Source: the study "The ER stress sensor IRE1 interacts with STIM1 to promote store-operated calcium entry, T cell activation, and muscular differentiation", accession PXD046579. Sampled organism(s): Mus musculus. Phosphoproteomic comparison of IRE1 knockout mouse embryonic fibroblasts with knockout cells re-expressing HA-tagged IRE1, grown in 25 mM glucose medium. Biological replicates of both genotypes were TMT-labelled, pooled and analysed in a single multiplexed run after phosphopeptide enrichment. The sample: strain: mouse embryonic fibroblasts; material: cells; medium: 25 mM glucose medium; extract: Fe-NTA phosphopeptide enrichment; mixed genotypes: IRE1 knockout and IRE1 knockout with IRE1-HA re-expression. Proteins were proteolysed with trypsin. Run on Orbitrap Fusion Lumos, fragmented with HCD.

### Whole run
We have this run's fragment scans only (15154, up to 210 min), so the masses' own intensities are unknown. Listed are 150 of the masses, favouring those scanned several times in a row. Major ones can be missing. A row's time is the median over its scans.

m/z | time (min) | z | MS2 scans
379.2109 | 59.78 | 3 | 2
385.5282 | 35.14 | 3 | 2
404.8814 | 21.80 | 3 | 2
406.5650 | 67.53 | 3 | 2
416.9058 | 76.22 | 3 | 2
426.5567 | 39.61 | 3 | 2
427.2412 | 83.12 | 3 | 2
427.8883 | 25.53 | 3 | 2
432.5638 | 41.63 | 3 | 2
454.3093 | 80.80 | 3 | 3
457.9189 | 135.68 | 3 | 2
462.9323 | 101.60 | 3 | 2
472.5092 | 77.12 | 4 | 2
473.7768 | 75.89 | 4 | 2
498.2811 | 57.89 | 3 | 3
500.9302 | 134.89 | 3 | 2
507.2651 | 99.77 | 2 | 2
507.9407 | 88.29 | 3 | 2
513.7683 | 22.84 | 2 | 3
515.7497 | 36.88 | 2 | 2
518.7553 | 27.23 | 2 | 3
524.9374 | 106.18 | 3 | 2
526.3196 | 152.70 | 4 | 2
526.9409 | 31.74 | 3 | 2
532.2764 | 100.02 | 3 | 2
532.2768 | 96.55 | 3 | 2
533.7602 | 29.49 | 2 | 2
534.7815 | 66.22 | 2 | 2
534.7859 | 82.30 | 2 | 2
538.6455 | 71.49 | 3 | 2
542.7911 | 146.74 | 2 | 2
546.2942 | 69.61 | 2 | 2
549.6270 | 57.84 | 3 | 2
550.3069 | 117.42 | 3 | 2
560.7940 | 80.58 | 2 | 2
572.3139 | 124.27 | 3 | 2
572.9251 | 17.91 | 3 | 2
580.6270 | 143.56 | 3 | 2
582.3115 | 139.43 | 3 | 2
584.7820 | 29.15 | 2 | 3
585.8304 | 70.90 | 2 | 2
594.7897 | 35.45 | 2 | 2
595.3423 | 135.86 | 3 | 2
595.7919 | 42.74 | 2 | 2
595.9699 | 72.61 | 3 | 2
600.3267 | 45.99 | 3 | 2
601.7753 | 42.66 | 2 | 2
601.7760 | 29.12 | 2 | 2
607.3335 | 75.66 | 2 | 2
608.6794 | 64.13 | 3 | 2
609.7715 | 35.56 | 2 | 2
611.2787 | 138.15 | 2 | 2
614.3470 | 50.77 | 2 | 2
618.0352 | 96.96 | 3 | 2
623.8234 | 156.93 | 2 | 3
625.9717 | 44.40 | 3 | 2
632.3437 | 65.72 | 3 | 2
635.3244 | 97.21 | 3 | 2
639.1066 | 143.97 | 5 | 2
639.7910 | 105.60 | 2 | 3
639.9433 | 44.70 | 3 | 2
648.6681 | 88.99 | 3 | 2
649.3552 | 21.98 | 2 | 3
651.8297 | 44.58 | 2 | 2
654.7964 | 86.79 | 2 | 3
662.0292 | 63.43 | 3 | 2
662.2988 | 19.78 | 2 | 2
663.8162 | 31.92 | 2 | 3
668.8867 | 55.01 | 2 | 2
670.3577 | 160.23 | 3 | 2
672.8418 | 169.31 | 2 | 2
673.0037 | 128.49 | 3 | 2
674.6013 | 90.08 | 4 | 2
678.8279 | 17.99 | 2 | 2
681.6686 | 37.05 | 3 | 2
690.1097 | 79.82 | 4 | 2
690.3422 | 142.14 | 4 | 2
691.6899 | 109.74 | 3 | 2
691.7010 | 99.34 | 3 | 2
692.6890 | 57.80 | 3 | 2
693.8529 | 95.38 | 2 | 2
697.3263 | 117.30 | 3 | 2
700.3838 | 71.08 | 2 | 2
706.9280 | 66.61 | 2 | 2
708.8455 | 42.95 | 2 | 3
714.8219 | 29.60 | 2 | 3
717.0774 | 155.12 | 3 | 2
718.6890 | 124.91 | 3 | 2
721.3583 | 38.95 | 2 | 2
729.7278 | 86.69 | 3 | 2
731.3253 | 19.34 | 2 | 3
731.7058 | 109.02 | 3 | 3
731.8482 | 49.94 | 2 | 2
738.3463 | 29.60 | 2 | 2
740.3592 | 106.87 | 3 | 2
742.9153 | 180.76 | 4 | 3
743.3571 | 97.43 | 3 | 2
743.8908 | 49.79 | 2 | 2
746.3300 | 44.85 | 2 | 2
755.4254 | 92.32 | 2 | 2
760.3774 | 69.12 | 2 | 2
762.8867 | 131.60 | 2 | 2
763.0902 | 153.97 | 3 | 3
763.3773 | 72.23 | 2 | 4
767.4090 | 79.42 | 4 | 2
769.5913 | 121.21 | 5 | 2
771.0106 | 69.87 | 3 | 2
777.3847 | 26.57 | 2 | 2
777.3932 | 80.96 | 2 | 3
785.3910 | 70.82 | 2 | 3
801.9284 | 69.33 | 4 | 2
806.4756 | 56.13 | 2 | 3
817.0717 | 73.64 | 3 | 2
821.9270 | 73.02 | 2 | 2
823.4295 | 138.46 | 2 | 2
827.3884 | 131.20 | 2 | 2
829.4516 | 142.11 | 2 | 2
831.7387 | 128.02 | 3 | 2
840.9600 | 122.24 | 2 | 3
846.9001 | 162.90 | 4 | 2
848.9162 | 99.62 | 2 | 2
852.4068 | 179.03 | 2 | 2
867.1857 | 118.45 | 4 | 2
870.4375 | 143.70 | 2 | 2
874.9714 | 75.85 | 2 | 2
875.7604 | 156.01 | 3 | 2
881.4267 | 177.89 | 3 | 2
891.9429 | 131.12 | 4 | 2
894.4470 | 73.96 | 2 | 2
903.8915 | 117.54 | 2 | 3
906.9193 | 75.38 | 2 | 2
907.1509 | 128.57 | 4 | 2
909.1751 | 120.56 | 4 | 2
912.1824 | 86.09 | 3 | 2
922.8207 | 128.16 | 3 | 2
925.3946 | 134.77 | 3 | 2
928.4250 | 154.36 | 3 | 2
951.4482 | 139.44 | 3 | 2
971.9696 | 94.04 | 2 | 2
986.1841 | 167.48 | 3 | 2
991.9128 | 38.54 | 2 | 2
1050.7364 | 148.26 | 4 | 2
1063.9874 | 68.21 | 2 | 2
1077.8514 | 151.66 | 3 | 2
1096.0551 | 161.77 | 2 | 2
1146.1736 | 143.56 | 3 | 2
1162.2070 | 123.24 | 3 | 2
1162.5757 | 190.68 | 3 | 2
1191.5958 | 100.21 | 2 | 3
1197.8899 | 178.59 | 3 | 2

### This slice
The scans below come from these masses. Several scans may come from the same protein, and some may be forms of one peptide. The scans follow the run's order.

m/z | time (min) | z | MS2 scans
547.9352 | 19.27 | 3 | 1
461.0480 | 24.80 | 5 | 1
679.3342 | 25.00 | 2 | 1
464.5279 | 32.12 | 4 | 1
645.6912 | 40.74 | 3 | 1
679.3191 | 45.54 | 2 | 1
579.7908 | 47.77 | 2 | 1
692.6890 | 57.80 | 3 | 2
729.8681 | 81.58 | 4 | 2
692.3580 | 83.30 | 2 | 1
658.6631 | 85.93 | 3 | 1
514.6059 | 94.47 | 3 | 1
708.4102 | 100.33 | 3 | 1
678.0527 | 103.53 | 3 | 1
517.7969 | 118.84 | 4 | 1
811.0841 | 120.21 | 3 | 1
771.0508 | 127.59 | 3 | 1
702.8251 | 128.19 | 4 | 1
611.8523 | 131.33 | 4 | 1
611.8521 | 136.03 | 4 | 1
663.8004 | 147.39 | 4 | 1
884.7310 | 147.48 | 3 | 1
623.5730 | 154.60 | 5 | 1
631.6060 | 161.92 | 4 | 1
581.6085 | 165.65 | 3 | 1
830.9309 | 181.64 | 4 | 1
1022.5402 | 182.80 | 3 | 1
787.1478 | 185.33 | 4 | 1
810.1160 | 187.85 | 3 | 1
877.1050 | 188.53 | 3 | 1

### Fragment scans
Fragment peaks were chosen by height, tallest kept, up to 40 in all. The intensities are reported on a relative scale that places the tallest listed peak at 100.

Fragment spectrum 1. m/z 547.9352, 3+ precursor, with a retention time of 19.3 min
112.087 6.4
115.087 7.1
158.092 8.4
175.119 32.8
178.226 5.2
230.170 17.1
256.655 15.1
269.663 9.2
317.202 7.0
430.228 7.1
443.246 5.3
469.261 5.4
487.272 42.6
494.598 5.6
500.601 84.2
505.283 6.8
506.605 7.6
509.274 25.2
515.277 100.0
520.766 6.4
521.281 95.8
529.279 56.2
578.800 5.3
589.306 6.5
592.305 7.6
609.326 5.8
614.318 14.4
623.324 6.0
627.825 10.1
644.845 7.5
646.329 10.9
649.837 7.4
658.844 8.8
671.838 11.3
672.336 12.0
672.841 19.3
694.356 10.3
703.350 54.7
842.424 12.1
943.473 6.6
Best candidate: (tmt)-STS(ph)PTRGGGGSAAAR, 85%; (tmt)-ST(ph)SPTRGGGGSAAAR, 5%
Same sequence; the site is what is uncertain.
Peak annotations under the best match:
* 515.28 = precursor-H3PO4+++
* 529.28 = y12++
* 703.35 = y9
* 487.27 = b3-H3PO4
* 175.12 = y1
* 230.17 = whole tag
* 614.32 = b12-H3PO4++
* 842.42 = y10-NH3
* 646.33 = y8
* 158.09 = y1-NH3
* 649.84 = b13-H3PO4++
* 430.23 = y10++
* 317.20 = b1
* 943.47 = y11-NH3
* 589.31 = y7
* 112.09 = R-NH3 immonium
* 520.77 = y12-NH3++
* 578.80 = b11-H3PO4++

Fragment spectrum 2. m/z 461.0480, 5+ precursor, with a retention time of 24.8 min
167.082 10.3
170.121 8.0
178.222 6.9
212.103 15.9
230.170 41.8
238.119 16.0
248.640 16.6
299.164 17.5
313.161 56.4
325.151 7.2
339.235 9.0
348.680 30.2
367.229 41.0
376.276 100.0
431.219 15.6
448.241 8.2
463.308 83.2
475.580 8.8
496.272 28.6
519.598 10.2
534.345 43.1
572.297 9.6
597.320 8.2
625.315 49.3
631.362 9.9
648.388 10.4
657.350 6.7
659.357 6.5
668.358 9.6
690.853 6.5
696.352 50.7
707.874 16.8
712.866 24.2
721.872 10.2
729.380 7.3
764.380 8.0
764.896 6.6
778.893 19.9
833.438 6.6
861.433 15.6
Best candidate: (tmt)-HEEAPGHRPTTNPNASK(tmt), 99%
Peak annotations:
* 376.28 = y1
* 463.31 = y2
* 313.16 = b3++
* 696.35 = b4
* 625.32 = b3
* 534.35 = y3
* 230.17 = whole tag
* 367.23 = b1
* 348.68 = b4++
* 496.27 = b2
* 712.87 = b11-H2O++
* 778.89 = b12++
* 248.64 = b2++
* 212.10 = internal NP
* 648.39 = y4
* 519.60 = b12+++
* 721.87 = b11++
* 631.36 = y4-NH3
* 572.30 = b8++
* 668.36 = a4
* 339.24 = a1
* 597.32 = a3
* 448.24 = internal PGHR

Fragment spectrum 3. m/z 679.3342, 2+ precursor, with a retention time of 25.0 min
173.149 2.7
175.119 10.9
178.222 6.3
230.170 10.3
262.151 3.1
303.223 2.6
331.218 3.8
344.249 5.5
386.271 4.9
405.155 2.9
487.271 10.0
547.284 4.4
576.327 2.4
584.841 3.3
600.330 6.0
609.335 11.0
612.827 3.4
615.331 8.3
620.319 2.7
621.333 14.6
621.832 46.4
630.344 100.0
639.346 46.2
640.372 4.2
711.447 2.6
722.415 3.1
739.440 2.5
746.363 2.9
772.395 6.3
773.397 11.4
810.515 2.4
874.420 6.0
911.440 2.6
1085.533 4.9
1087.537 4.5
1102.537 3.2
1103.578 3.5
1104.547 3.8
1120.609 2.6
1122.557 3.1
Best candidate: (tmt)-RQGS(ph)VVC(cam)SR, 99%
Peak annotations:
* 630.34 = precursor-H3PO4++
* 175.12 = y1
* 230.17 = whole tag
* 874.42 = y8-H3PO4
* 386.27 = b1
* 640.37 = b4-H3PO4
* 262.15 = y2
* 746.36 = y7-H3PO4
* 405.16 = y3-NH3
* 620.32 = y5
* 739.44 = b5-H3PO4

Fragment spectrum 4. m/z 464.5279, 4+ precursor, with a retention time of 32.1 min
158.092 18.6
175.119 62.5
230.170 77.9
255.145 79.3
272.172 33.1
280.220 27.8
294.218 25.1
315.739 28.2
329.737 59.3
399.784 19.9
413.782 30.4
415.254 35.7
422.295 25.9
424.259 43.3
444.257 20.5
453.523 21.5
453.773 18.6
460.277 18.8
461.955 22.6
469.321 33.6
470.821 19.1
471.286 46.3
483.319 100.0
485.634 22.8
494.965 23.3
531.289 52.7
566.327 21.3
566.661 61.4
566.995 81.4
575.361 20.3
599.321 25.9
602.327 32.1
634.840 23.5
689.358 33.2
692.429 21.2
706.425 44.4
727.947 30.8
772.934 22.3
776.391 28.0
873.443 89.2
Best candidate: (tmt)-K(tmt)APARPSSASATPR, 99%
Peak annotations:
* 483.32 = b5-NH3++
* 873.44 = y9
* 255.15 = y2-NH3
* 230.17 = whole tag
* 175.12 = y1
* 329.74 = b2++
* 531.29 = y5
* 471.29 = b10+++
* 706.43 = b10++
* 689.36 = y7
* 272.17 = y2
* 602.33 = y6
* 413.78 = b4++
* 776.39 = y8
* 599.32 = y12++
* 294.22 = b1++
* 634.84 = y13++
* 494.97 = b11+++
* 444.26 = y4
* 575.36 = b7-NH3++
* 460.28 = precursor-NH3++++
* 158.09 = y1-NH3

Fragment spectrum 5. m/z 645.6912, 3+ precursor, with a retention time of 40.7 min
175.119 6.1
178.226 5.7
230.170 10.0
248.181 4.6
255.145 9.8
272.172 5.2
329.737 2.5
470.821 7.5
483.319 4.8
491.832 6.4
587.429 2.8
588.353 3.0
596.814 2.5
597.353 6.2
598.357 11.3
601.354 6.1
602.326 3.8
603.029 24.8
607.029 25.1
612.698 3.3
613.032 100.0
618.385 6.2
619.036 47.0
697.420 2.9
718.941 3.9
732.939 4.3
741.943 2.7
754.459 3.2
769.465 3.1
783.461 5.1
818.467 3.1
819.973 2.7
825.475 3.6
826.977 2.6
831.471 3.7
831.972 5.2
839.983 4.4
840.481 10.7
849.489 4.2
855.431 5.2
Compared with scan 4, the neutral mass is about 79.97 Da heavier. Recurring here: that scan's b2++, y1, y2 and y6.
Best candidate: (tmt)-K(tmt)APARPSS(ph)ASATPR, 65%; (tmt)-K(tmt)APARPS(ph)SASATPR, 35%
Same sequence; the site is what is uncertain.
Peak annotations under the best match:
* 613.03 = precursor-H3PO4+++
* 230.17 = whole tag
* 255.15 = y2-NH3
* 491.83 = b5++
* 618.39 = b8-H3PO4++
* 175.12 = y1
* 272.17 = y2
* 855.43 = y9-H3PO4
* 783.46 = b12-H3PO4++
* 483.32 = b5-NH3++
* 732.94 = b11-H3PO4++
* 602.33 = y6
* 697.42 = b10-H3PO4++
* 587.43 = b1
* 329.74 = b2++

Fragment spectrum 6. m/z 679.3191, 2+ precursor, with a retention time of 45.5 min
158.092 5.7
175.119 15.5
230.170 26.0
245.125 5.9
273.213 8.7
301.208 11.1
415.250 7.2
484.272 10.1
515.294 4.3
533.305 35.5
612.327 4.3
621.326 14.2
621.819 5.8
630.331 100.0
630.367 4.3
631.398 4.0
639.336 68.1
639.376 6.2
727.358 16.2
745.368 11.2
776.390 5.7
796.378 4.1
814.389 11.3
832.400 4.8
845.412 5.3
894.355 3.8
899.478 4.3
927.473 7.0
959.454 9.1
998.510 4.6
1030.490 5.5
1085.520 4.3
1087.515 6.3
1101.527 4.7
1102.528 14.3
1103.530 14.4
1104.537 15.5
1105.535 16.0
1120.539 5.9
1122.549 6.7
Best candidate: (tmt)-ANS(ph)QDSLASR, 99%
Peak annotations:
* 630.33 = precursor-H3PO4++
* 533.31 = y5
* 230.17 = whole tag
* 727.36 = b5-H3PO4
* 175.12 = y1
* 814.39 = b6-H3PO4
* 301.21 = b1
* 484.27 = b3-H3PO4
* 959.45 = y9-H3PO4
* 273.21 = a1
* 415.25 = b2
* 927.47 = b7-H3PO4
* 245.13 = y2-NH3
* 158.09 = y1-NH3
* 776.39 = y7
* 845.41 = y8-H3PO4
* 998.51 = b8-H3PO4
* 612.33 = b4-H3PO4
* 515.29 = y5-H2O
* 894.36 = b6-H2O

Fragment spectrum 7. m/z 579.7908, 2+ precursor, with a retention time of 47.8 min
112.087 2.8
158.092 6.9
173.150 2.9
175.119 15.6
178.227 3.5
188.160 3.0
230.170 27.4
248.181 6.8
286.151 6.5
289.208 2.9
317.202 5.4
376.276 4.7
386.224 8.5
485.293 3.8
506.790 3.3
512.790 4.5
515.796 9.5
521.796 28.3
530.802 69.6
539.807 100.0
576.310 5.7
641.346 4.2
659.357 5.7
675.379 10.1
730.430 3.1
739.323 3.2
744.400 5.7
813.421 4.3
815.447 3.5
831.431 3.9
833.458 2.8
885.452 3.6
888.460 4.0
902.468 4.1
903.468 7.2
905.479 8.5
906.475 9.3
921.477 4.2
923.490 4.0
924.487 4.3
Best candidate: (tmt)-SS(ph)VSSVGAR, 98%
Peak annotations:
* 530.80 = precursor-H3PO4++
* 230.17 = whole tag
* 175.12 = y1
* 675.38 = y7
* 386.22 = b2-H3PO4
* 158.09 = y1-NH3
* 286.15 = y3-NH3
* 744.40 = y8-H3PO4
* 659.36 = b5-H3PO4
* 576.31 = y6
* 317.20 = b1
* 485.29 = b3-H3PO4
* 815.45 = b7-H3PO4
* 739.32 = b5-H2O
* 289.21 = a1
* 112.09 = R-NH3 immonium

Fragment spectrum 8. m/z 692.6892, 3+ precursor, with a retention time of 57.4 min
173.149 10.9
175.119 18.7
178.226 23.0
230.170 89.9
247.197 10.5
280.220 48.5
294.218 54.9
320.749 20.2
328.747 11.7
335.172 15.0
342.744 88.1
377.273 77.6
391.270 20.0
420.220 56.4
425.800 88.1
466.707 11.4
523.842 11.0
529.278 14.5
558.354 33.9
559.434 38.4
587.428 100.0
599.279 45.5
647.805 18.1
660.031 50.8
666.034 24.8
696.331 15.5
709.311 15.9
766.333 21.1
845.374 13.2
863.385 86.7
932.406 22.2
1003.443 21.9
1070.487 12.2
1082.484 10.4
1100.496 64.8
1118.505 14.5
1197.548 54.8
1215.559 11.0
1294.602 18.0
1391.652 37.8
Best candidate: (tmt)-K(tmt)PPPPAS(ph)PGSSDSSAR, 99%
Peak annotations:
* 587.43 = b1
* 230.17 = whole tag
* 342.74 = b2++
* 863.39 = y9
* 1100.50 = y12-H3PO4
* 420.22 = y4
* 294.22 = b1++
* 1197.55 = y13-H3PO4
* 660.03 = precursor-H3PO4+++
* 599.28 = y13-H3PO4++
* 559.43 = a1
* 1391.65 = y15-H3PO4
* 558.35 = b7-H3PO4++
* 932.41 = y10-H3PO4
* 1003.44 = y11-H3PO4
* 766.33 = y8
* 391.27 = b3++
* 175.12 = y1
* 647.81 = y14-H3PO4++
* 1294.60 = y14-H3PO4
* 709.31 = y7
* 696.33 = y15-H3PO4++
* 845.37 = y9-H2O
* 466.71 = y10-H3PO4++
* 523.84 = b6++

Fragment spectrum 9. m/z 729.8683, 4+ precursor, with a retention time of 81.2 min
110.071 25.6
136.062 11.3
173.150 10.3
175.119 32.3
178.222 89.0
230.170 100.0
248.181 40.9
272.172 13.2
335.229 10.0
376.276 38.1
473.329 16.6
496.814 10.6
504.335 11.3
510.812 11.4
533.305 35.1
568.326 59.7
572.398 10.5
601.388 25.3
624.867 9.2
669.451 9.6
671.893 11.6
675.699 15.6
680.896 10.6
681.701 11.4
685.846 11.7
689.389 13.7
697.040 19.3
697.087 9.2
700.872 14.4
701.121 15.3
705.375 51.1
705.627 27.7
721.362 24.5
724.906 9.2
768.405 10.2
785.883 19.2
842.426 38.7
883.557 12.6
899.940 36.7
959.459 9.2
Best candidate: (tmt)-RPVVTTHDLEAPSRANS(ph)QDSLASR, 70%; (tmt)-RPVVTTHDLEAPS(ph)RANSQDSLASR, 20%
Same sequence; the site is what is uncertain.
Peak annotations under the best match:
* 230.17 = whole tag
* 568.33 = b8++
* 705.38 = precursor-H3PO4++++
* 842.43 = y16-H3PO4++
* 899.94 = y17-H3PO4++
* 533.31 = y5
* 175.12 = y1
* 705.63 = precursor-H3PO4++++ M+1
* 110.07 = H immonium
* 721.36 = y14-H3PO4++
* 785.88 = y15-H3PO4++
* 689.39 = b10++
* 883.56 = b6
* 685.85 = y13-H3PO4++
* 510.81 = b7++
* 624.87 = b9++
* 724.91 = b11++
* 959.46 = y9-H3PO4

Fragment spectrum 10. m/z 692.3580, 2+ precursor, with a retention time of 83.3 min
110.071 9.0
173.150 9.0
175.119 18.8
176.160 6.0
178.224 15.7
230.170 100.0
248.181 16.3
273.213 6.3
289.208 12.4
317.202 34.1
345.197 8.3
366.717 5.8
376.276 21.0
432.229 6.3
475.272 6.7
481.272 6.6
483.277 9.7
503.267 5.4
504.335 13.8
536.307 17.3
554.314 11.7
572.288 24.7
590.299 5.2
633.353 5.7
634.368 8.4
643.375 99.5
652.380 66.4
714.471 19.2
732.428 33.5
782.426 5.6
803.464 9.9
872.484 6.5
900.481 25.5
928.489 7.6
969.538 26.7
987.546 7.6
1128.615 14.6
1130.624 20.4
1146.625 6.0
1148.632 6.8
Best candidate: (tmt)-SPS(ph)APVC(cam)K(tmt), 95%
Peak annotations:
* 230.17 = whole tag
* 643.38 = precursor-H3PO4++
* 317.20 = b1
* 732.43 = y4
* 969.54 = y7-H3PO4
* 376.28 = y1
* 536.31 = y2
* 289.21 = a1
* 554.31 = b4-H3PO4
* 803.46 = y5
* 483.28 = b3-H3PO4
* 872.48 = y6-H3PO4
* 366.72 = y4++

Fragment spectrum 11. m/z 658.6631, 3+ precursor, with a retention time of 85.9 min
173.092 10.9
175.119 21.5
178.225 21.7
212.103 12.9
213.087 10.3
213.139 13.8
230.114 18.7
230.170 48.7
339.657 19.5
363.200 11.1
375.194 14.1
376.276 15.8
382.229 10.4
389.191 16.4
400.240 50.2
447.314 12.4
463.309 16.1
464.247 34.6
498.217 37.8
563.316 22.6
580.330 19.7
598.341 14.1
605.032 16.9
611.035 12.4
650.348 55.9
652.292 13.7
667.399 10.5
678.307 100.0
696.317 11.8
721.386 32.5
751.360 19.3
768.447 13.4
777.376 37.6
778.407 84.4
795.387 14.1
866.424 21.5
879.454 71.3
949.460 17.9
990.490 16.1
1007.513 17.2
Best candidate: (tmt)-TS(ph)PTVATQTGASVTSTR, 90%; (tmt)-T(ph)SPTVATQTGASVTSTR, 10%
Same sequence; the site is what is uncertain.
Peak annotations under the best match:
* 678.31 = b4-H2O
* 778.41 = y8
* 879.45 = y9
* 650.35 = y6
* 400.24 = b2-H3PO4
* 230.17 = whole tag
* 498.22 = b2
* 777.38 = b5-H2O
* 464.25 = y4
* 721.39 = y7
* 563.32 = y5
* 866.42 = b6
* 175.12 = y1
* 230.11 = internal TQ
* 949.46 = b7-H2O
* 1007.51 = y10
* 990.49 = y10-NH3
* 598.34 = b4-H3PO4
* 795.39 = b5
* 768.45 = b6-H3PO4
* 212.10 = internal TQ-H2O
* 696.32 = b4
* 363.20 = y3
* 173.09 = internal AT

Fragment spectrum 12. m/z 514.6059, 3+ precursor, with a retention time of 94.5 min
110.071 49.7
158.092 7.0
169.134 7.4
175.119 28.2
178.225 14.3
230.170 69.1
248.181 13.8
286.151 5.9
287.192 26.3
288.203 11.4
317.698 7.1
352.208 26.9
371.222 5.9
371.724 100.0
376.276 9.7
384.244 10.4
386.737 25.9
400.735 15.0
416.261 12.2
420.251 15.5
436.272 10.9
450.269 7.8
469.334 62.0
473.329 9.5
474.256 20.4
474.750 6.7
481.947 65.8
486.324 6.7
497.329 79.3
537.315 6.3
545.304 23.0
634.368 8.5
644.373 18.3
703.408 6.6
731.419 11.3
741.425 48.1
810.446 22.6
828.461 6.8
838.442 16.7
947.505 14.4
Best candidate: (tmt)-GPIHS(ph)PVELQR, 99%
Peak annotations:
* 497.33 = b3
* 230.17 = whole tag
* 481.95 = precursor-H3PO4+++
* 469.33 = a3
* 110.07 = H immonium
* 741.43 = y6
* 175.12 = y1
* 352.21 = b5-H3PO4++
* 287.19 = b1
* 545.30 = y4
* 810.45 = y7-H3PO4
* 474.26 = y8-H3PO4++
* 644.37 = y5
* 400.74 = b6-H3PO4++
* 947.51 = y8-H3PO4
* 416.26 = y3
* 384.24 = b2
* 450.27 = b7-H3PO4++
* 317.70 = b4++
* 158.09 = y1-NH3
* 703.41 = b5-H3PO4
* 286.15 = y2-NH3

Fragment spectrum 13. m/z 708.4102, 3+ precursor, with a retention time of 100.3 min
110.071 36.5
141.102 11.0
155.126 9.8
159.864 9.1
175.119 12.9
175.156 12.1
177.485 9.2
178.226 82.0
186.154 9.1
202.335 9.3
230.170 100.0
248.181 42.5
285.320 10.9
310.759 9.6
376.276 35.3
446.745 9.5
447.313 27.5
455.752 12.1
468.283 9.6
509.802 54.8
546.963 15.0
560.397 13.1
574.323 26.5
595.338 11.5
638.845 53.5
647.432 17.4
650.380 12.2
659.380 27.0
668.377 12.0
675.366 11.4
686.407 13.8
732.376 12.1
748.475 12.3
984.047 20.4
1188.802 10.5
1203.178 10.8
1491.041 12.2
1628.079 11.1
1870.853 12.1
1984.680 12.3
Best candidate: (tmt)-K(tmt)QSTDEEVTSLAK(tmt), 99%
Peak annotations:
* 230.17 = whole tag
* 509.80 = b5++
* 638.85 = b7++
* 376.28 = y1
* 447.31 = y2
* 574.32 = b6++
* 647.43 = y4
* 560.40 = y3
* 748.48 = y5

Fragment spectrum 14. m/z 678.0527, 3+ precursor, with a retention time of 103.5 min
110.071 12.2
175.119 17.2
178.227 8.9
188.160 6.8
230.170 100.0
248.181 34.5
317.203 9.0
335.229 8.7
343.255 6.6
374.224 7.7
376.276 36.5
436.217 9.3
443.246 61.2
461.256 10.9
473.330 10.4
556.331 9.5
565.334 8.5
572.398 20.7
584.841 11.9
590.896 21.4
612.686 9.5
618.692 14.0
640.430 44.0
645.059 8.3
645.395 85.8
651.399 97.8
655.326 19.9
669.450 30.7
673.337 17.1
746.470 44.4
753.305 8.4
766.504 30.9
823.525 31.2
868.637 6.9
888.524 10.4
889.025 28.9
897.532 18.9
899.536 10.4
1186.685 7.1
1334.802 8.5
Best candidate: (tmt)-SGS(ph)PDVK(tmt)GPPPVK(tmt), 99%
Peak annotations:
* 230.17 = whole tag
* 645.40 = precursor-H3PO4+++
* 443.25 = b3-H3PO4
* 746.47 = y10++
* 640.43 = y8++
* 376.28 = y1
* 823.53 = y6
* 766.50 = y5
* 669.45 = y4
* 590.90 = y7++
* 572.40 = y3
* 655.33 = b5-H3PO4
* 584.84 = b8-H3PO4++
* 556.33 = b7-H3PO4++
* 317.20 = b1
* 335.23 = y4++
* 753.31 = b5
* 374.22 = b2

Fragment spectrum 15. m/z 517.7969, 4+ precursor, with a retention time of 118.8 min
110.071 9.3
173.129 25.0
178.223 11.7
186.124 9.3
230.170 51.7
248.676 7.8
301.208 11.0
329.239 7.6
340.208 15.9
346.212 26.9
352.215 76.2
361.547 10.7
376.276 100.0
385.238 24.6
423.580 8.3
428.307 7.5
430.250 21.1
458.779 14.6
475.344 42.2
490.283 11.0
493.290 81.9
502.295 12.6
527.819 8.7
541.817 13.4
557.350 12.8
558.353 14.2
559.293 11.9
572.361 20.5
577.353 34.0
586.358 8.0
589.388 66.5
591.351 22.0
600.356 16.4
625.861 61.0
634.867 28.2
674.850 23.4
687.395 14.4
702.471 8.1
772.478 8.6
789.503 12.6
Best candidate: (tmt)-AEEK(tmt)S(ph)PVSINVK(tmt), 99%
Peak annotations:
* 376.28 = y1
* 493.29 = b5-H3PO4++
* 589.39 = y3
* 230.17 = whole tag
* 475.34 = y2
* 634.87 = b8-H3PO4++
* 674.85 = b8-H2O++
* 591.35 = b7-H3PO4++
* 430.25 = b2
* 572.36 = y3-NH3
* 458.78 = b4++
* 541.82 = b6-H3PO4++
* 789.50 = y5
* 559.29 = b3
* 301.21 = b1
* 772.48 = y5-NH3
* 702.47 = y4

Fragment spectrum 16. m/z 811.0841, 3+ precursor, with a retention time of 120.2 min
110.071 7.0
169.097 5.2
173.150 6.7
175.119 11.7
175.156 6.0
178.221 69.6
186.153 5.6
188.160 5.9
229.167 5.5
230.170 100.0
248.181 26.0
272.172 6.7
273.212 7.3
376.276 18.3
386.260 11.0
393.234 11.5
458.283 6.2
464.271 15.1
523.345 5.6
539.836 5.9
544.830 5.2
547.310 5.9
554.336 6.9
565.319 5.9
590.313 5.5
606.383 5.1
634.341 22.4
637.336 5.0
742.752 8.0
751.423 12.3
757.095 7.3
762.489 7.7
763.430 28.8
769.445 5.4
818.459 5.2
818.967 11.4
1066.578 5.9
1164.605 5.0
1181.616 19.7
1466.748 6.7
Best candidate: (tmt)-YATS(ph)PK(tmt)PNNSYM(ox)FK(tmt), 95%
Peak annotations:
* 230.17 = whole tag
* 634.34 = b4-H3PO4
* 1181.62 = y8-CH4SO
* 376.28 = y1
* 464.27 = b2
* 393.23 = b1
* 547.31 = b3-H2O
* 565.32 = b3
* 523.35 = y2
* 769.45 = y4-CH4SO
* 544.83 = b6-H3PO4++
* 606.38 = y3-CH4SO

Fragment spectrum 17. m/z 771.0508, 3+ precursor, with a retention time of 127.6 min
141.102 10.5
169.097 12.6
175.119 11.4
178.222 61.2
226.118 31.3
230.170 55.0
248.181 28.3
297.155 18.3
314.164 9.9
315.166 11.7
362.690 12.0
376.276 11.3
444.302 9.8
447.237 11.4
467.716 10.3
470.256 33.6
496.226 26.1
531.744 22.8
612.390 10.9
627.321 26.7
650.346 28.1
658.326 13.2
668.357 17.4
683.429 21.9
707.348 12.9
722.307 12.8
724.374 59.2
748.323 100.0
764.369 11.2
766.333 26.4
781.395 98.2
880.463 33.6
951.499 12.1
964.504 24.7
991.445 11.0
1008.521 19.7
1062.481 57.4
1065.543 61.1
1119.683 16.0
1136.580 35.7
Best candidate: (tmt)-NGS(ph)PTPAGALAGGAVGPPGGPGSR, 98%
Peak annotations:
* 748.32 = b5-H2O
* 781.40 = y9
* 1065.54 = y13
* 724.37 = y8
* 1062.48 = b9
* 230.17 = whole tag
* 1136.58 = y14
* 880.46 = y10
* 470.26 = b3-H3PO4
* 226.12 = internal PAG
* 627.32 = y7
* 766.33 = b5
* 964.50 = b9-H3PO4
* 1008.52 = y12
* 297.16 = internal PAGA
* 668.36 = b5-H3PO4
* 707.35 = y8-NH3
* 169.10 = internal PA
* 951.50 = y11
* 362.69 = y8++
* 175.12 = y1
* 764.37 = y9-NH3
* 991.45 = b8
* 141.10 = internal PA-CO
* 314.16 = y7++

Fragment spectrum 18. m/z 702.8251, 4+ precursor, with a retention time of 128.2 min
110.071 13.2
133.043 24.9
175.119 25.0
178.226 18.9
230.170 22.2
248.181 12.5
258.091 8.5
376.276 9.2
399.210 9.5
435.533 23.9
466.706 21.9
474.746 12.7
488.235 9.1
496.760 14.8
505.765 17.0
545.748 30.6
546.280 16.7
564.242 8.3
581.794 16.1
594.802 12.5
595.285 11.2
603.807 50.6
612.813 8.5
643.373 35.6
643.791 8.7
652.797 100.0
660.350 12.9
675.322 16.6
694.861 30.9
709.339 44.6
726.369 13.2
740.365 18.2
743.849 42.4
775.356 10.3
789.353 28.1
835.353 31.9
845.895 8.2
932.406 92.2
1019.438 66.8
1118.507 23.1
Best candidate: (tmt)-RSTS(ph)PHDVDLC(cam)LVSPC(cam)EFSHR, 75%; (tmt)-RS(ph)TSPHDVDLC(cam)LVSPC(cam)EFSHR, 15%; (tmt)-RST(ph)SPHDVDLC(cam)LVSPC(cam)EFSHR, 10%
Same sequence; the site is what is uncertain.
Peak annotations under the best match:
* 652.80 = b9++
* 932.41 = y7
* 1019.44 = y8
* 603.81 = b9-H3PO4++
* 709.34 = b10++
* 743.85 = y12-H2O++
* 643.37 = b4-H3PO4
* 835.35 = y6
* 545.75 = b7++
* 789.35 = b11++
* 175.12 = y1
* 133.04 = C(cam) immonium
* 435.53 = b9+++
* 1118.51 = y9
* 230.17 = whole tag
* 466.71 = y7++
* 740.37 = b11-H3PO4++
* 546.28 = y4
* 675.32 = y5
* 496.76 = b7-H3PO4++
* 110.07 = H immonium
* 660.35 = b10-H3PO4++
* 595.29 = b8++
* 399.21 = y3
* 488.24 = b6++
* 643.79 = b9-H2O++
* 258.09 = internal PC(cam)
* 564.24 = internal PHDVD
* 845.90 = b12++

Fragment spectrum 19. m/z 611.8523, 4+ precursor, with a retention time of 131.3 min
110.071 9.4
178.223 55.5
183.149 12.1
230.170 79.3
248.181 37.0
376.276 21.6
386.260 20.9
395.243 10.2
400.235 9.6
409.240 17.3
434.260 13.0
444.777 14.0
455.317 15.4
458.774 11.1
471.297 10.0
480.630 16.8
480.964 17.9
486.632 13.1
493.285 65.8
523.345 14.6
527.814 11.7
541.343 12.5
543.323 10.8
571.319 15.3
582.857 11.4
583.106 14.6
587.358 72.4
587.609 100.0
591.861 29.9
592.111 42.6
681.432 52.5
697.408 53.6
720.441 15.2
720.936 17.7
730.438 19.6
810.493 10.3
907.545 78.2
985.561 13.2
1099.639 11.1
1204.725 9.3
Best candidate: (tmt)-RGSISSVS(ph)PK(tmt)PLSSFK(tmt), 95%
Peak annotations:
* 587.61 = precursor-H3PO4++++ M+1
* 230.17 = whole tag
* 907.55 = y6
* 587.36 = precursor-H3PO4++++
* 493.29 = b8-H3PO4++
* 697.41 = y4
* 681.43 = y8++
* 376.28 = y1
* 730.44 = b5
* 720.94 = b10-H3PO4++ M+1
* 409.24 = b6++
* 455.32 = internal PK(tmt)
* 720.44 = b10-H3PO4++
* 523.35 = y2
* 985.56 = b8-H3PO4
* 458.77 = b7++
* 810.49 = y5
* 400.24 = b6-H2O++

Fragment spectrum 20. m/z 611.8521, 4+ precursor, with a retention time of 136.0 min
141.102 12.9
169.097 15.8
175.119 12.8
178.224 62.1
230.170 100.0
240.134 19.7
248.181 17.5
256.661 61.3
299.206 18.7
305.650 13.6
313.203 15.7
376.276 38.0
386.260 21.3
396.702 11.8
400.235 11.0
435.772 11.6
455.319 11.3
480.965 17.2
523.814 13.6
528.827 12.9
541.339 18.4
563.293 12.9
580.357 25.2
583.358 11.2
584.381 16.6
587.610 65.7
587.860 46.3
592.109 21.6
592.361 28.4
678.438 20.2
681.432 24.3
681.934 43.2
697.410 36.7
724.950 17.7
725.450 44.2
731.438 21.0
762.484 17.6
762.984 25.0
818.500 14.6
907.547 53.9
Same precursor as scan 19, but 5 min later. A modification may sit on another residue here, which would move the fragments between the two sites. The peaks in common include scan 19's y1, y4, y6 and y8++.
Best candidate: (tmt)-RGS(ph)ISSVSPK(tmt)PLSSFK(tmt), 99%
Peak annotations:
* 230.17 = whole tag
* 256.66 = b3-H3PO4++
* 907.55 = y6
* 376.28 = y1
* 697.41 = y4
* 592.36 = y3-H2O
* 681.43 = y8++
* 724.95 = y9++
* 313.20 = b4-H3PO4++
* 305.65 = b3++
* 396.70 = b5-H2O++
* 400.24 = b6-H3PO4++

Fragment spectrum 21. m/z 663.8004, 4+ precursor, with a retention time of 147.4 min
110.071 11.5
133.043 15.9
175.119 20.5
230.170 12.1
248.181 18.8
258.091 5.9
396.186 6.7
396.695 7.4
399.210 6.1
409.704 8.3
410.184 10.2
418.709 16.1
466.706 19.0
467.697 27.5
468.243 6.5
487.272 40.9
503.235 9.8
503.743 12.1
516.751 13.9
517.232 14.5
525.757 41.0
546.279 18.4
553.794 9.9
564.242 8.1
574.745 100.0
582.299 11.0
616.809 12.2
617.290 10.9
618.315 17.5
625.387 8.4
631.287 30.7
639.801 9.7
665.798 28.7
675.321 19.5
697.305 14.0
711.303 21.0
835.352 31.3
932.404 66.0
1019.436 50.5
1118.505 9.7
Best candidate: (tmt)-STS(ph)PHDVDLC(cam)LVSPC(cam)EFSHR, 50%; (tmt)-S(ph)TSPHDVDLC(cam)LVSPC(cam)EFSHR, 35%; (tmt)-ST(ph)SPHDVDLC(cam)LVSPC(cam)EFSHR, 15%
Same sequence; the site is what is uncertain.
Peak annotations under the best match:
* 574.75 = b8++
* 932.40 = y7
* 1019.44 = y8
* 525.76 = b8-H3PO4++
* 487.27 = b3-H3PO4
* 835.35 = y6
* 631.29 = b9++
* 467.70 = b6++
* 711.30 = b10++
* 175.12 = y1
* 675.32 = y5
* 466.71 = y7++
* 546.28 = y4
* 418.71 = b6-H3PO4++
* 133.04 = C(cam) immonium
* 517.23 = b7++
* 230.17 = whole tag
* 110.07 = H immonium
* 582.30 = b9-H3PO4++
* 410.18 = b5++
* 1118.51 = y9
* 564.24 = internal PHDVD
* 468.24 = b7-H3PO4++
* 399.21 = y3
* 258.09 = internal PC(cam)

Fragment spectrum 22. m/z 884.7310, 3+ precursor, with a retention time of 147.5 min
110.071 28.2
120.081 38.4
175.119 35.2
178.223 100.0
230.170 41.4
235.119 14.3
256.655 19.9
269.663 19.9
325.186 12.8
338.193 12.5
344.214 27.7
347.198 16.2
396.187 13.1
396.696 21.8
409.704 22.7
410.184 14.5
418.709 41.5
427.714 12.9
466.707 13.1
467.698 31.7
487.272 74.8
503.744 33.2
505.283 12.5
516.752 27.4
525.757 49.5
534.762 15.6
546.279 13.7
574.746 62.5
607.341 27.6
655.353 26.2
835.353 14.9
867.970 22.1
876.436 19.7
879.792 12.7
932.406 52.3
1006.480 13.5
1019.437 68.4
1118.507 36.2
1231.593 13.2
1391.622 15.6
Best candidate: (tmt)-STS(ph)PHDVDLC(cam)LVSPC(cam)EFSHR, 50%; (tmt)-S(ph)TSPHDVDLC(cam)LVSPC(cam)EFSHR, 35%; (tmt)-ST(ph)SPHDVDLC(cam)LVSPC(cam)EFSHR, 10%
Same sequence; the site is what is uncertain.
Peak annotations under the best match:
* 487.27 = b3-H3PO4
* 1019.44 = y8
* 574.75 = b8++
* 932.41 = y7
* 525.76 = b8-H3PO4++
* 418.71 = b6-H3PO4++
* 230.17 = whole tag
* 120.08 = F immonium
* 1118.51 = y9
* 175.12 = y1
* 467.70 = b6++
* 110.07 = H immonium
* 1391.62 = y11
* 835.35 = y6
* 410.18 = b5++
* 235.12 = internal PH
* 546.28 = y4
* 1231.59 = y10
* 466.71 = y7++

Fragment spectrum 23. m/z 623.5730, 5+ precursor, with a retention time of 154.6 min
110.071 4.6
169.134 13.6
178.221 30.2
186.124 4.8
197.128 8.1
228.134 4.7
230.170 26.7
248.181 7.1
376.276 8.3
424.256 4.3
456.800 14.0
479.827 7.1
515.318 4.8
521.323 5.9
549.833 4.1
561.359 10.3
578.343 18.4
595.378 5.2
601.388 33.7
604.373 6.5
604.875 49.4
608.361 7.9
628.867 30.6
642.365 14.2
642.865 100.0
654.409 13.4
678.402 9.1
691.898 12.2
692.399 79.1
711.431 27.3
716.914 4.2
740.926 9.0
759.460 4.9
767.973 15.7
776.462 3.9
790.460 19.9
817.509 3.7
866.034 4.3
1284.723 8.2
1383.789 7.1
Best candidate: (tmt)-LK(tmt)PDEGGEVPVLNVSYK(tmt)PQK(tmt), 99%
Peak annotations:
* 642.87 = b8++
* 692.40 = b9++
* 604.88 = y6++
* 601.39 = y3
* 711.43 = y8++
* 230.17 = whole tag
* 790.46 = b11++
* 578.34 = b7++
* 767.97 = y9++
* 456.80 = b4++
* 169.13 = internal VP-CO
* 654.41 = y7++
* 561.36 = y5++
* 740.93 = b10++
* 376.28 = y1
* 1284.72 = b8
* 197.13 = internal VP
* 608.36 = internal SYK(tmt)
* 479.83 = y4++
* 1383.79 = b9
* 521.32 = b5++
* 759.46 = y9-NH3++
* 228.13 = internal LN
* 866.03 = y11++
* 424.26 = internal PVLN
* 549.83 = b6++
* 817.51 = y10++

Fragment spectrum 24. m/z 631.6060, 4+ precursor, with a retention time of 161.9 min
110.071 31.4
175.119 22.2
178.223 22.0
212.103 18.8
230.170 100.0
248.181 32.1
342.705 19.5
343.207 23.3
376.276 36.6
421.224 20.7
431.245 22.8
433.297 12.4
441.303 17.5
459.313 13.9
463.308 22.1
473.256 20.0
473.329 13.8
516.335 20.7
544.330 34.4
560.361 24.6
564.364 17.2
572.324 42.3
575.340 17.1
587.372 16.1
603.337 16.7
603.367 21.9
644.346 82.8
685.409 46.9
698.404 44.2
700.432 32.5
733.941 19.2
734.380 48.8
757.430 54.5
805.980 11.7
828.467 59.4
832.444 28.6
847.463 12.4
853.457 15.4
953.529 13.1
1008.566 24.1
Best candidate: (tmt)-LDGELAITK(tmt)PNVSS(ph)PSK(tmt), 75%; (tmt)-LDGELAITK(tmt)PNVS(ph)SPSK(tmt), 25%
Same sequence; the site is what is uncertain.
Peak annotations under the best match:
* 230.17 = whole tag
* 644.35 = b4
* 828.47 = b6
* 757.43 = b5
* 376.28 = y1
* 700.43 = b9++
* 560.36 = y3
* 463.31 = y2
* 805.98 = b11++

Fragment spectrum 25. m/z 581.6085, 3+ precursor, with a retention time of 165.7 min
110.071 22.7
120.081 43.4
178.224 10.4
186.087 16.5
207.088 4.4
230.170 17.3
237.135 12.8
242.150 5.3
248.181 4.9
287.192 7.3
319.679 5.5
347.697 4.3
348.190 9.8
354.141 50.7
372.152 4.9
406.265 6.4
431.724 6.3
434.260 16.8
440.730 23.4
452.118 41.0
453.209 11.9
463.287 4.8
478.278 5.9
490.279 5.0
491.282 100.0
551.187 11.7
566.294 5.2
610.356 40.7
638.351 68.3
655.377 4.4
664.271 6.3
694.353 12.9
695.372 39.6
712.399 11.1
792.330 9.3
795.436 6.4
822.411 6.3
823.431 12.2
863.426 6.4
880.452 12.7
Best candidate: (tmt)-GFGFGQGAGALVHS(ph)E, 99%
Peak annotations:
* 491.28 = b3
* 638.35 = b4
* 354.14 = y3-H3PO4
* 120.08 = F immonium
* 452.12 = y3
* 610.36 = a4
* 695.37 = b5
* 110.07 = H immonium
* 230.17 = whole tag
* 434.26 = b2
* 186.09 = internal GQ
* 694.35 = y7-H3PO4
* 237.14 = internal VH
* 880.45 = b7
* 823.43 = b6
* 453.21 = y4-H3PO4
* 551.19 = y4
* 792.33 = y7
* 287.19 = b1
* 795.44 = a6
* 863.43 = b7-NH3
* 406.27 = a2
* 664.27 = y5
* 822.41 = y9-H3PO4
* 242.15 = internal GAL
* 566.29 = y5-H3PO4
* 463.29 = a3

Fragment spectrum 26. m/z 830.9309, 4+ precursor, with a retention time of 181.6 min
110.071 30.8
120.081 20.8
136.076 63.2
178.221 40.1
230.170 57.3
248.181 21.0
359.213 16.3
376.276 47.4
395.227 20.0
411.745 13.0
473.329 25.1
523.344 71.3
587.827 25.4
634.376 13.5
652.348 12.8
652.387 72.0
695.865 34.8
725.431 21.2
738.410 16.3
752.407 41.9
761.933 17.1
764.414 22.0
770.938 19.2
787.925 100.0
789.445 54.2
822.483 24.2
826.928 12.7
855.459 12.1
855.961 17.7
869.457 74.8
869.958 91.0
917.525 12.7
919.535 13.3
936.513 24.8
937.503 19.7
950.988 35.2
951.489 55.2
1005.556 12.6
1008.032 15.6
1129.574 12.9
Best candidate: (tmt)-EAGSQK(tmt)DESLAYYIENQFHEFK(tmt), 99%
Peak annotations:
* 787.93 = b11++
* 869.96 = b12++ M+1
* 869.46 = b12++
* 652.39 = y3
* 523.34 = y2
* 136.08 = Y immonium
* 230.17 = whole tag
* 951.49 = b13++ M+1
* 789.45 = y4
* 376.28 = y1
* 752.41 = b10++
* 950.99 = b13++
* 695.87 = b9++
* 110.07 = H immonium
* 587.83 = b7++
* 936.51 = y5
* 120.08 = F immonium
* 395.23 = y4++
* 359.21 = b1
* 634.38 = y3-H2O
* 652.35 = b8++

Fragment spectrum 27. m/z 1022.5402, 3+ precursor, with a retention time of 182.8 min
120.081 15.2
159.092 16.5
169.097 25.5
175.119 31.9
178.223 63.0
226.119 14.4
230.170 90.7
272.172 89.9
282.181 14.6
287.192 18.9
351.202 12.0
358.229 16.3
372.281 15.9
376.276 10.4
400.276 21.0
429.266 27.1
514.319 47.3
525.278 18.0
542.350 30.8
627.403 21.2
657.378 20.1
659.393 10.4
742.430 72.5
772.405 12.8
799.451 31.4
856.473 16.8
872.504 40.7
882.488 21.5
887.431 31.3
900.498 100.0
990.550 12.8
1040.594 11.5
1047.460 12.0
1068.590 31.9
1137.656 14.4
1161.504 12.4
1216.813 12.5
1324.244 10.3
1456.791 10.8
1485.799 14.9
Best candidate: (tmt)-GLNLDGTPALSTLGGFSPASK(tmt)PSS(ph)PR, 85%; (tmt)-GLNLDGTPALSTLGGFSPASK(tmt)PS(ph)SPR, 10%
Same sequence; the site is what is uncertain.
Peak annotations under the best match:
* 900.50 = b7
* 230.17 = whole tag
* 272.17 = y2
* 742.43 = b5
* 514.32 = b3
* 872.50 = a7
* 175.12 = y1
* 1068.59 = b9
* 799.45 = b6
* 542.35 = internal SK(tmt)P
* 169.10 = internal PA
* 882.49 = b7-H2O
* 627.40 = b4
* 400.28 = b2
* 287.19 = b1
* 525.28 = y5-H3PO4
* 372.28 = a2
* 120.08 = F immonium
* 1485.80 = y13-H3PO4
* 282.18 = internal PAL
* 1137.66 = y9-H3PO4
* 1040.59 = a9

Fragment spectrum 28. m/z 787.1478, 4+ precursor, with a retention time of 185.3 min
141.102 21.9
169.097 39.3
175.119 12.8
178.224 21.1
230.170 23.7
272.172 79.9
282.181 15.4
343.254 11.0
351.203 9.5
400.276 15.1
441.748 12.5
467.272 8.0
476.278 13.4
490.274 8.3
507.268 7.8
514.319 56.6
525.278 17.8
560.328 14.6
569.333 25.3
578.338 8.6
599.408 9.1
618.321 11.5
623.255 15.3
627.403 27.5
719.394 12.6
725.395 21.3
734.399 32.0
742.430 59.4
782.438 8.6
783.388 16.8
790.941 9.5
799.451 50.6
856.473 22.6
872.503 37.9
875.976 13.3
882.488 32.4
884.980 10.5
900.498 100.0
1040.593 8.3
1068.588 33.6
Compared with scan 27, the neutral mass is about 79.96 Da heavier. The peaks in common include that scan's b3, b4, b5, b6, b7, b9, y1 and y2.
Best candidate: (tmt)-GLNLDGTPALSTLGGFS(ph)PASK(tmt)PSS(ph)PR, 85%; (tmt)-GLNLDGTPALSTLGGFS(ph)PASK(tmt)PS(ph)SPR, 10%
Same sequence; the site is what is uncertain.
Peak annotations under the best match:
* 900.50 = b7
* 272.17 = y2
* 742.43 = b5
* 514.32 = b3
* 799.45 = b6
* 169.10 = internal PA
* 872.50 = a7
* 1068.59 = b9
* 882.49 = b7-H2O
* 627.40 = b4
* 569.33 = y9-H3PO4++
* 230.17 = whole tag
* 141.10 = internal PA-CO
* 525.28 = y5-H3PO4
* 783.39 = y13-H3PO4++
* 282.18 = internal PAL
* 623.26 = y5
* 400.28 = b2
* 175.12 = y1
* 618.32 = y9++
* 599.41 = a4
* 1040.59 = a9

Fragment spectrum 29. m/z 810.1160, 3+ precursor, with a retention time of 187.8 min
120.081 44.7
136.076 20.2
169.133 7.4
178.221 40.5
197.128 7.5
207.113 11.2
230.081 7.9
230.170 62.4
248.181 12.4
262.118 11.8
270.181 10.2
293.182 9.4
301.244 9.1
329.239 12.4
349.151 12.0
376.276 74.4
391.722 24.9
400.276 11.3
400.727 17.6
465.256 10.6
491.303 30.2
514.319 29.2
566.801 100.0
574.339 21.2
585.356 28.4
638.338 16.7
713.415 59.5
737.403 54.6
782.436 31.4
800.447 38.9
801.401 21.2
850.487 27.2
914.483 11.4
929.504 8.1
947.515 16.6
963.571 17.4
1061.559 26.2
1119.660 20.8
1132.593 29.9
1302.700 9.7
Best candidate: (tmt)-VANAQSFNAIGVLIYM(ox)DK(tmt), 99%
Peak annotations:
* 376.28 = y1
* 230.17 = whole tag
* 713.42 = b5
* 737.40 = y4-CH4SO
* 120.08 = F immonium
* 800.45 = b6
* 782.44 = b6-H2O
* 491.30 = y2
* 1132.59 = b9
* 514.32 = b3
* 585.36 = b4
* 850.49 = y5-CH4SO
* 1061.56 = b8
* 574.34 = y3-CH4SO
* 801.40 = y4
* 1119.66 = y8-CH4SO
* 136.08 = Y immonium
* 963.57 = y6-CH4SO
* 638.34 = y3
* 947.52 = b7
* 329.24 = b1
* 349.15 = internal SFN
* 262.12 = internal FN
* 914.48 = y5
* 400.28 = b2
* 270.18 = internal IGV
* 1302.70 = b11
* 301.24 = a1
* 929.50 = b7-H2O

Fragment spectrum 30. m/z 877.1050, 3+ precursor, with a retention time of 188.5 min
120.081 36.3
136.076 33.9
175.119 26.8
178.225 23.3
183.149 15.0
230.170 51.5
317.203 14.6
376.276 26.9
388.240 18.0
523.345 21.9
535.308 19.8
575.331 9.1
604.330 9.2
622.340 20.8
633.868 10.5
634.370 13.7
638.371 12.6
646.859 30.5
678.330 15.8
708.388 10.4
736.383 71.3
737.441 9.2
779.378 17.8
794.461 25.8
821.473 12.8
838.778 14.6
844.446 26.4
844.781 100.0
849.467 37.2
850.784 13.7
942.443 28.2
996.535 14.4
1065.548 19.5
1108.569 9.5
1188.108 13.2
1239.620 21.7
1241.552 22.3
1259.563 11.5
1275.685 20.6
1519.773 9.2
Best candidate: (tmt)-SAFSNLFGGEPLSYTRFS(ph)LAR, 80%; (tmt)-SAFSNLFGGEPLS(ph)YTRFSLAR, 10%; (tmt)-SAFSNLFGGEPLSYT(ph)RFSLAR, 5%
Same sequence; the site is what is uncertain.
Peak annotations under the best match:
* 736.38 = b5
* 230.17 = whole tag
* 849.47 = b6
* 120.08 = F immonium
* 136.08 = Y immonium
* 646.86 = y11-H3PO4++
* 175.12 = y1
* 844.45 = precursor-H3PO4+++
* 1239.62 = b10
* 622.34 = b4
* 535.31 = b3
* 388.24 = b2
* 317.20 = b1
* 996.54 = b7
* 821.47 = a6
* 708.39 = a5
* 604.33 = b4-H2O
* 1519.77 = b13-NH3
* 575.33 = y5-H3PO4
Apparently also in the isolation window: (tmt)-FADDTYTESYISTIGVDFK(tmt), charge 3, m/z 877.45; its peaks: y1 376.28, y2 523.35, y3 638.37, b4 678.33, y4 737.44, b5 779.38, y5 794.46, b6 942.44, b9 1259.56

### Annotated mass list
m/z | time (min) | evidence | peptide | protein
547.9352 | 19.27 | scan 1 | (tmt)-STS(ph)PTRGGGGSAAAR (site uncertain) | Fam117b
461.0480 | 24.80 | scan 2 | (tmt)-HEEAPGHRPTTNPNASK(tmt) | Csrp1
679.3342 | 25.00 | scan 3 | (tmt)-RQGS(ph)VVC(cam)SR | Frmd8
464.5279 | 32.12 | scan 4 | (tmt)-K(tmt)APARPSSASATPR | Map1s
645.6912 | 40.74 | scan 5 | (tmt)-K(tmt)APARPSS(ph)ASATPR (site uncertain) | Map1s
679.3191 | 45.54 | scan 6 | (tmt)-ANS(ph)QDSLASR | Map1s
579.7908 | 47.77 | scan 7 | (tmt)-SS(ph)VSSVGAR | Frmd8
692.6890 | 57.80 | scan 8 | (tmt)-K(tmt)PPPPAS(ph)PGSSDSSAR | Map1s
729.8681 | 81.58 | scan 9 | (tmt)-RPVVTTHDLEAPSRANS(ph)QDSLASR (site uncertain) | Map1s
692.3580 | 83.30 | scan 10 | (tmt)-SPS(ph)APVC(cam)K(tmt) | Fam117b
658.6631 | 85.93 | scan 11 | (tmt)-TS(ph)PTVATQTGASVTSTR (site uncertain) | Fam117b
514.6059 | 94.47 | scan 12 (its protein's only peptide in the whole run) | (tmt)-GPIHS(ph)PVELQR | Nfil3 (rests on one peptide)
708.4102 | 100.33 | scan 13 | (tmt)-K(tmt)QSTDEEVTSLAK(tmt) | Tcea1
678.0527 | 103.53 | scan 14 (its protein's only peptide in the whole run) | (tmt)-SGS(ph)PDVK(tmt)GPPPVK(tmt) | Satb2 (rests on one peptide)
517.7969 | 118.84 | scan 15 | (tmt)-AEEK(tmt)S(ph)PVSINVK(tmt) | Ccnl1
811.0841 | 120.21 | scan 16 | (tmt)-YATS(ph)PK(tmt)PNNSYM(ox)FK(tmt) | Fam117b
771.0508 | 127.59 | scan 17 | (tmt)-NGS(ph)PTPAGALAGGAVGPPGGPGSR | Fam117b
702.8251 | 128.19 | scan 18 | (tmt)-RSTS(ph)PHDVDLC(cam)LVSPC(cam)EFSHR (site uncertain) | Map1s
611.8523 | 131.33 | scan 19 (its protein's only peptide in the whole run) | (tmt)-RGSISSVS(ph)PK(tmt)PLSSFK(tmt) | Dtl (rests on one peptide)
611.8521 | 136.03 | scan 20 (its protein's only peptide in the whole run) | (tmt)-RGS(ph)ISSVSPK(tmt)PLSSFK(tmt) | Dtl (rests on one peptide)
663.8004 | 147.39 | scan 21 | (tmt)-STS(ph)PHDVDLC(cam)LVSPC(cam)EFSHR (site uncertain) | Map1s
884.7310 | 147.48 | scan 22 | (tmt)-STS(ph)PHDVDLC(cam)LVSPC(cam)EFSHR (site uncertain) | Map1s
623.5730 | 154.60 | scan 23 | (tmt)-LK(tmt)PDEGGEVPVLNVSYK(tmt)PQK(tmt) | Abce1
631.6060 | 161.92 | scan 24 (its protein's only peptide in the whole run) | (tmt)-LDGELAITK(tmt)PNVSS(ph)PSK(tmt) (site uncertain) | Ehbp1 (rests on one peptide)
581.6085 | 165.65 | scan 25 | (tmt)-GFGFGQGAGALVHS(ph)E | Csrp1
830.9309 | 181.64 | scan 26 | (tmt)-EAGSQK(tmt)DESLAYYIENQFHEFK(tmt) | Tfrc
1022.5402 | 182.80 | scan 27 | (tmt)-GLNLDGTPALSTLGGFSPASK(tmt)PSS(ph)PR (site uncertain) | Ccnl1
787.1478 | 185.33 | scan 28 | (tmt)-GLNLDGTPALSTLGGFS(ph)PASK(tmt)PSS(ph)PR (site uncertain) | Ccnl1
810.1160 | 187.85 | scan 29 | (tmt)-VANAQSFNAIGVLIYM(ox)DK(tmt) | Tfrc
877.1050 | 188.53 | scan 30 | (tmt)-SAFSNLFGGEPLSYTRFS(ph)LAR (site uncertain) | Tfrc

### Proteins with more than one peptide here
- Scans 1, 10, 11, 16 and 17: 5 peptides of Protein FAM117B (Fam117b, Q3U3E2). These scans cover residues 8-31, 86-117, 188-195 and 449-462 of its 584 residues.
- Scans 2 and 25: 2 peptides of Cysteine and glycine-rich protein 1 (Csrp1, P97315). These scans cover residues 92-108 and 179-193 of its 193 residues.
- Scans 3 and 7: 2 peptides of FERM domain-containing protein 8 (Frmd8, Q3UFK8). These scans cover residues 20-28 and 406-414 of its 466 residues.
- Scans 4, 5, 6, 8, 9, 18, 21 and 22: 6 peptides of Microtubule-associated protein 1S (Map1s, Q8C052). These scans cover residues 446-469, 657-693 and 779-792 of its 973 residues.
- Scans 15, 27 and 28: 2 peptides of Cyclin-L1 (Ccnl1, Q52KE7). These scans cover residues 325-350 and 354-365 of its 532 residues.
- Scans 26, 29 and 30: 3 peptides of Transferrin receptor protein 1 (Tfrc, Q62351). These scans cover residues 7-27, 158-179 and 270-287 of its 763 residues.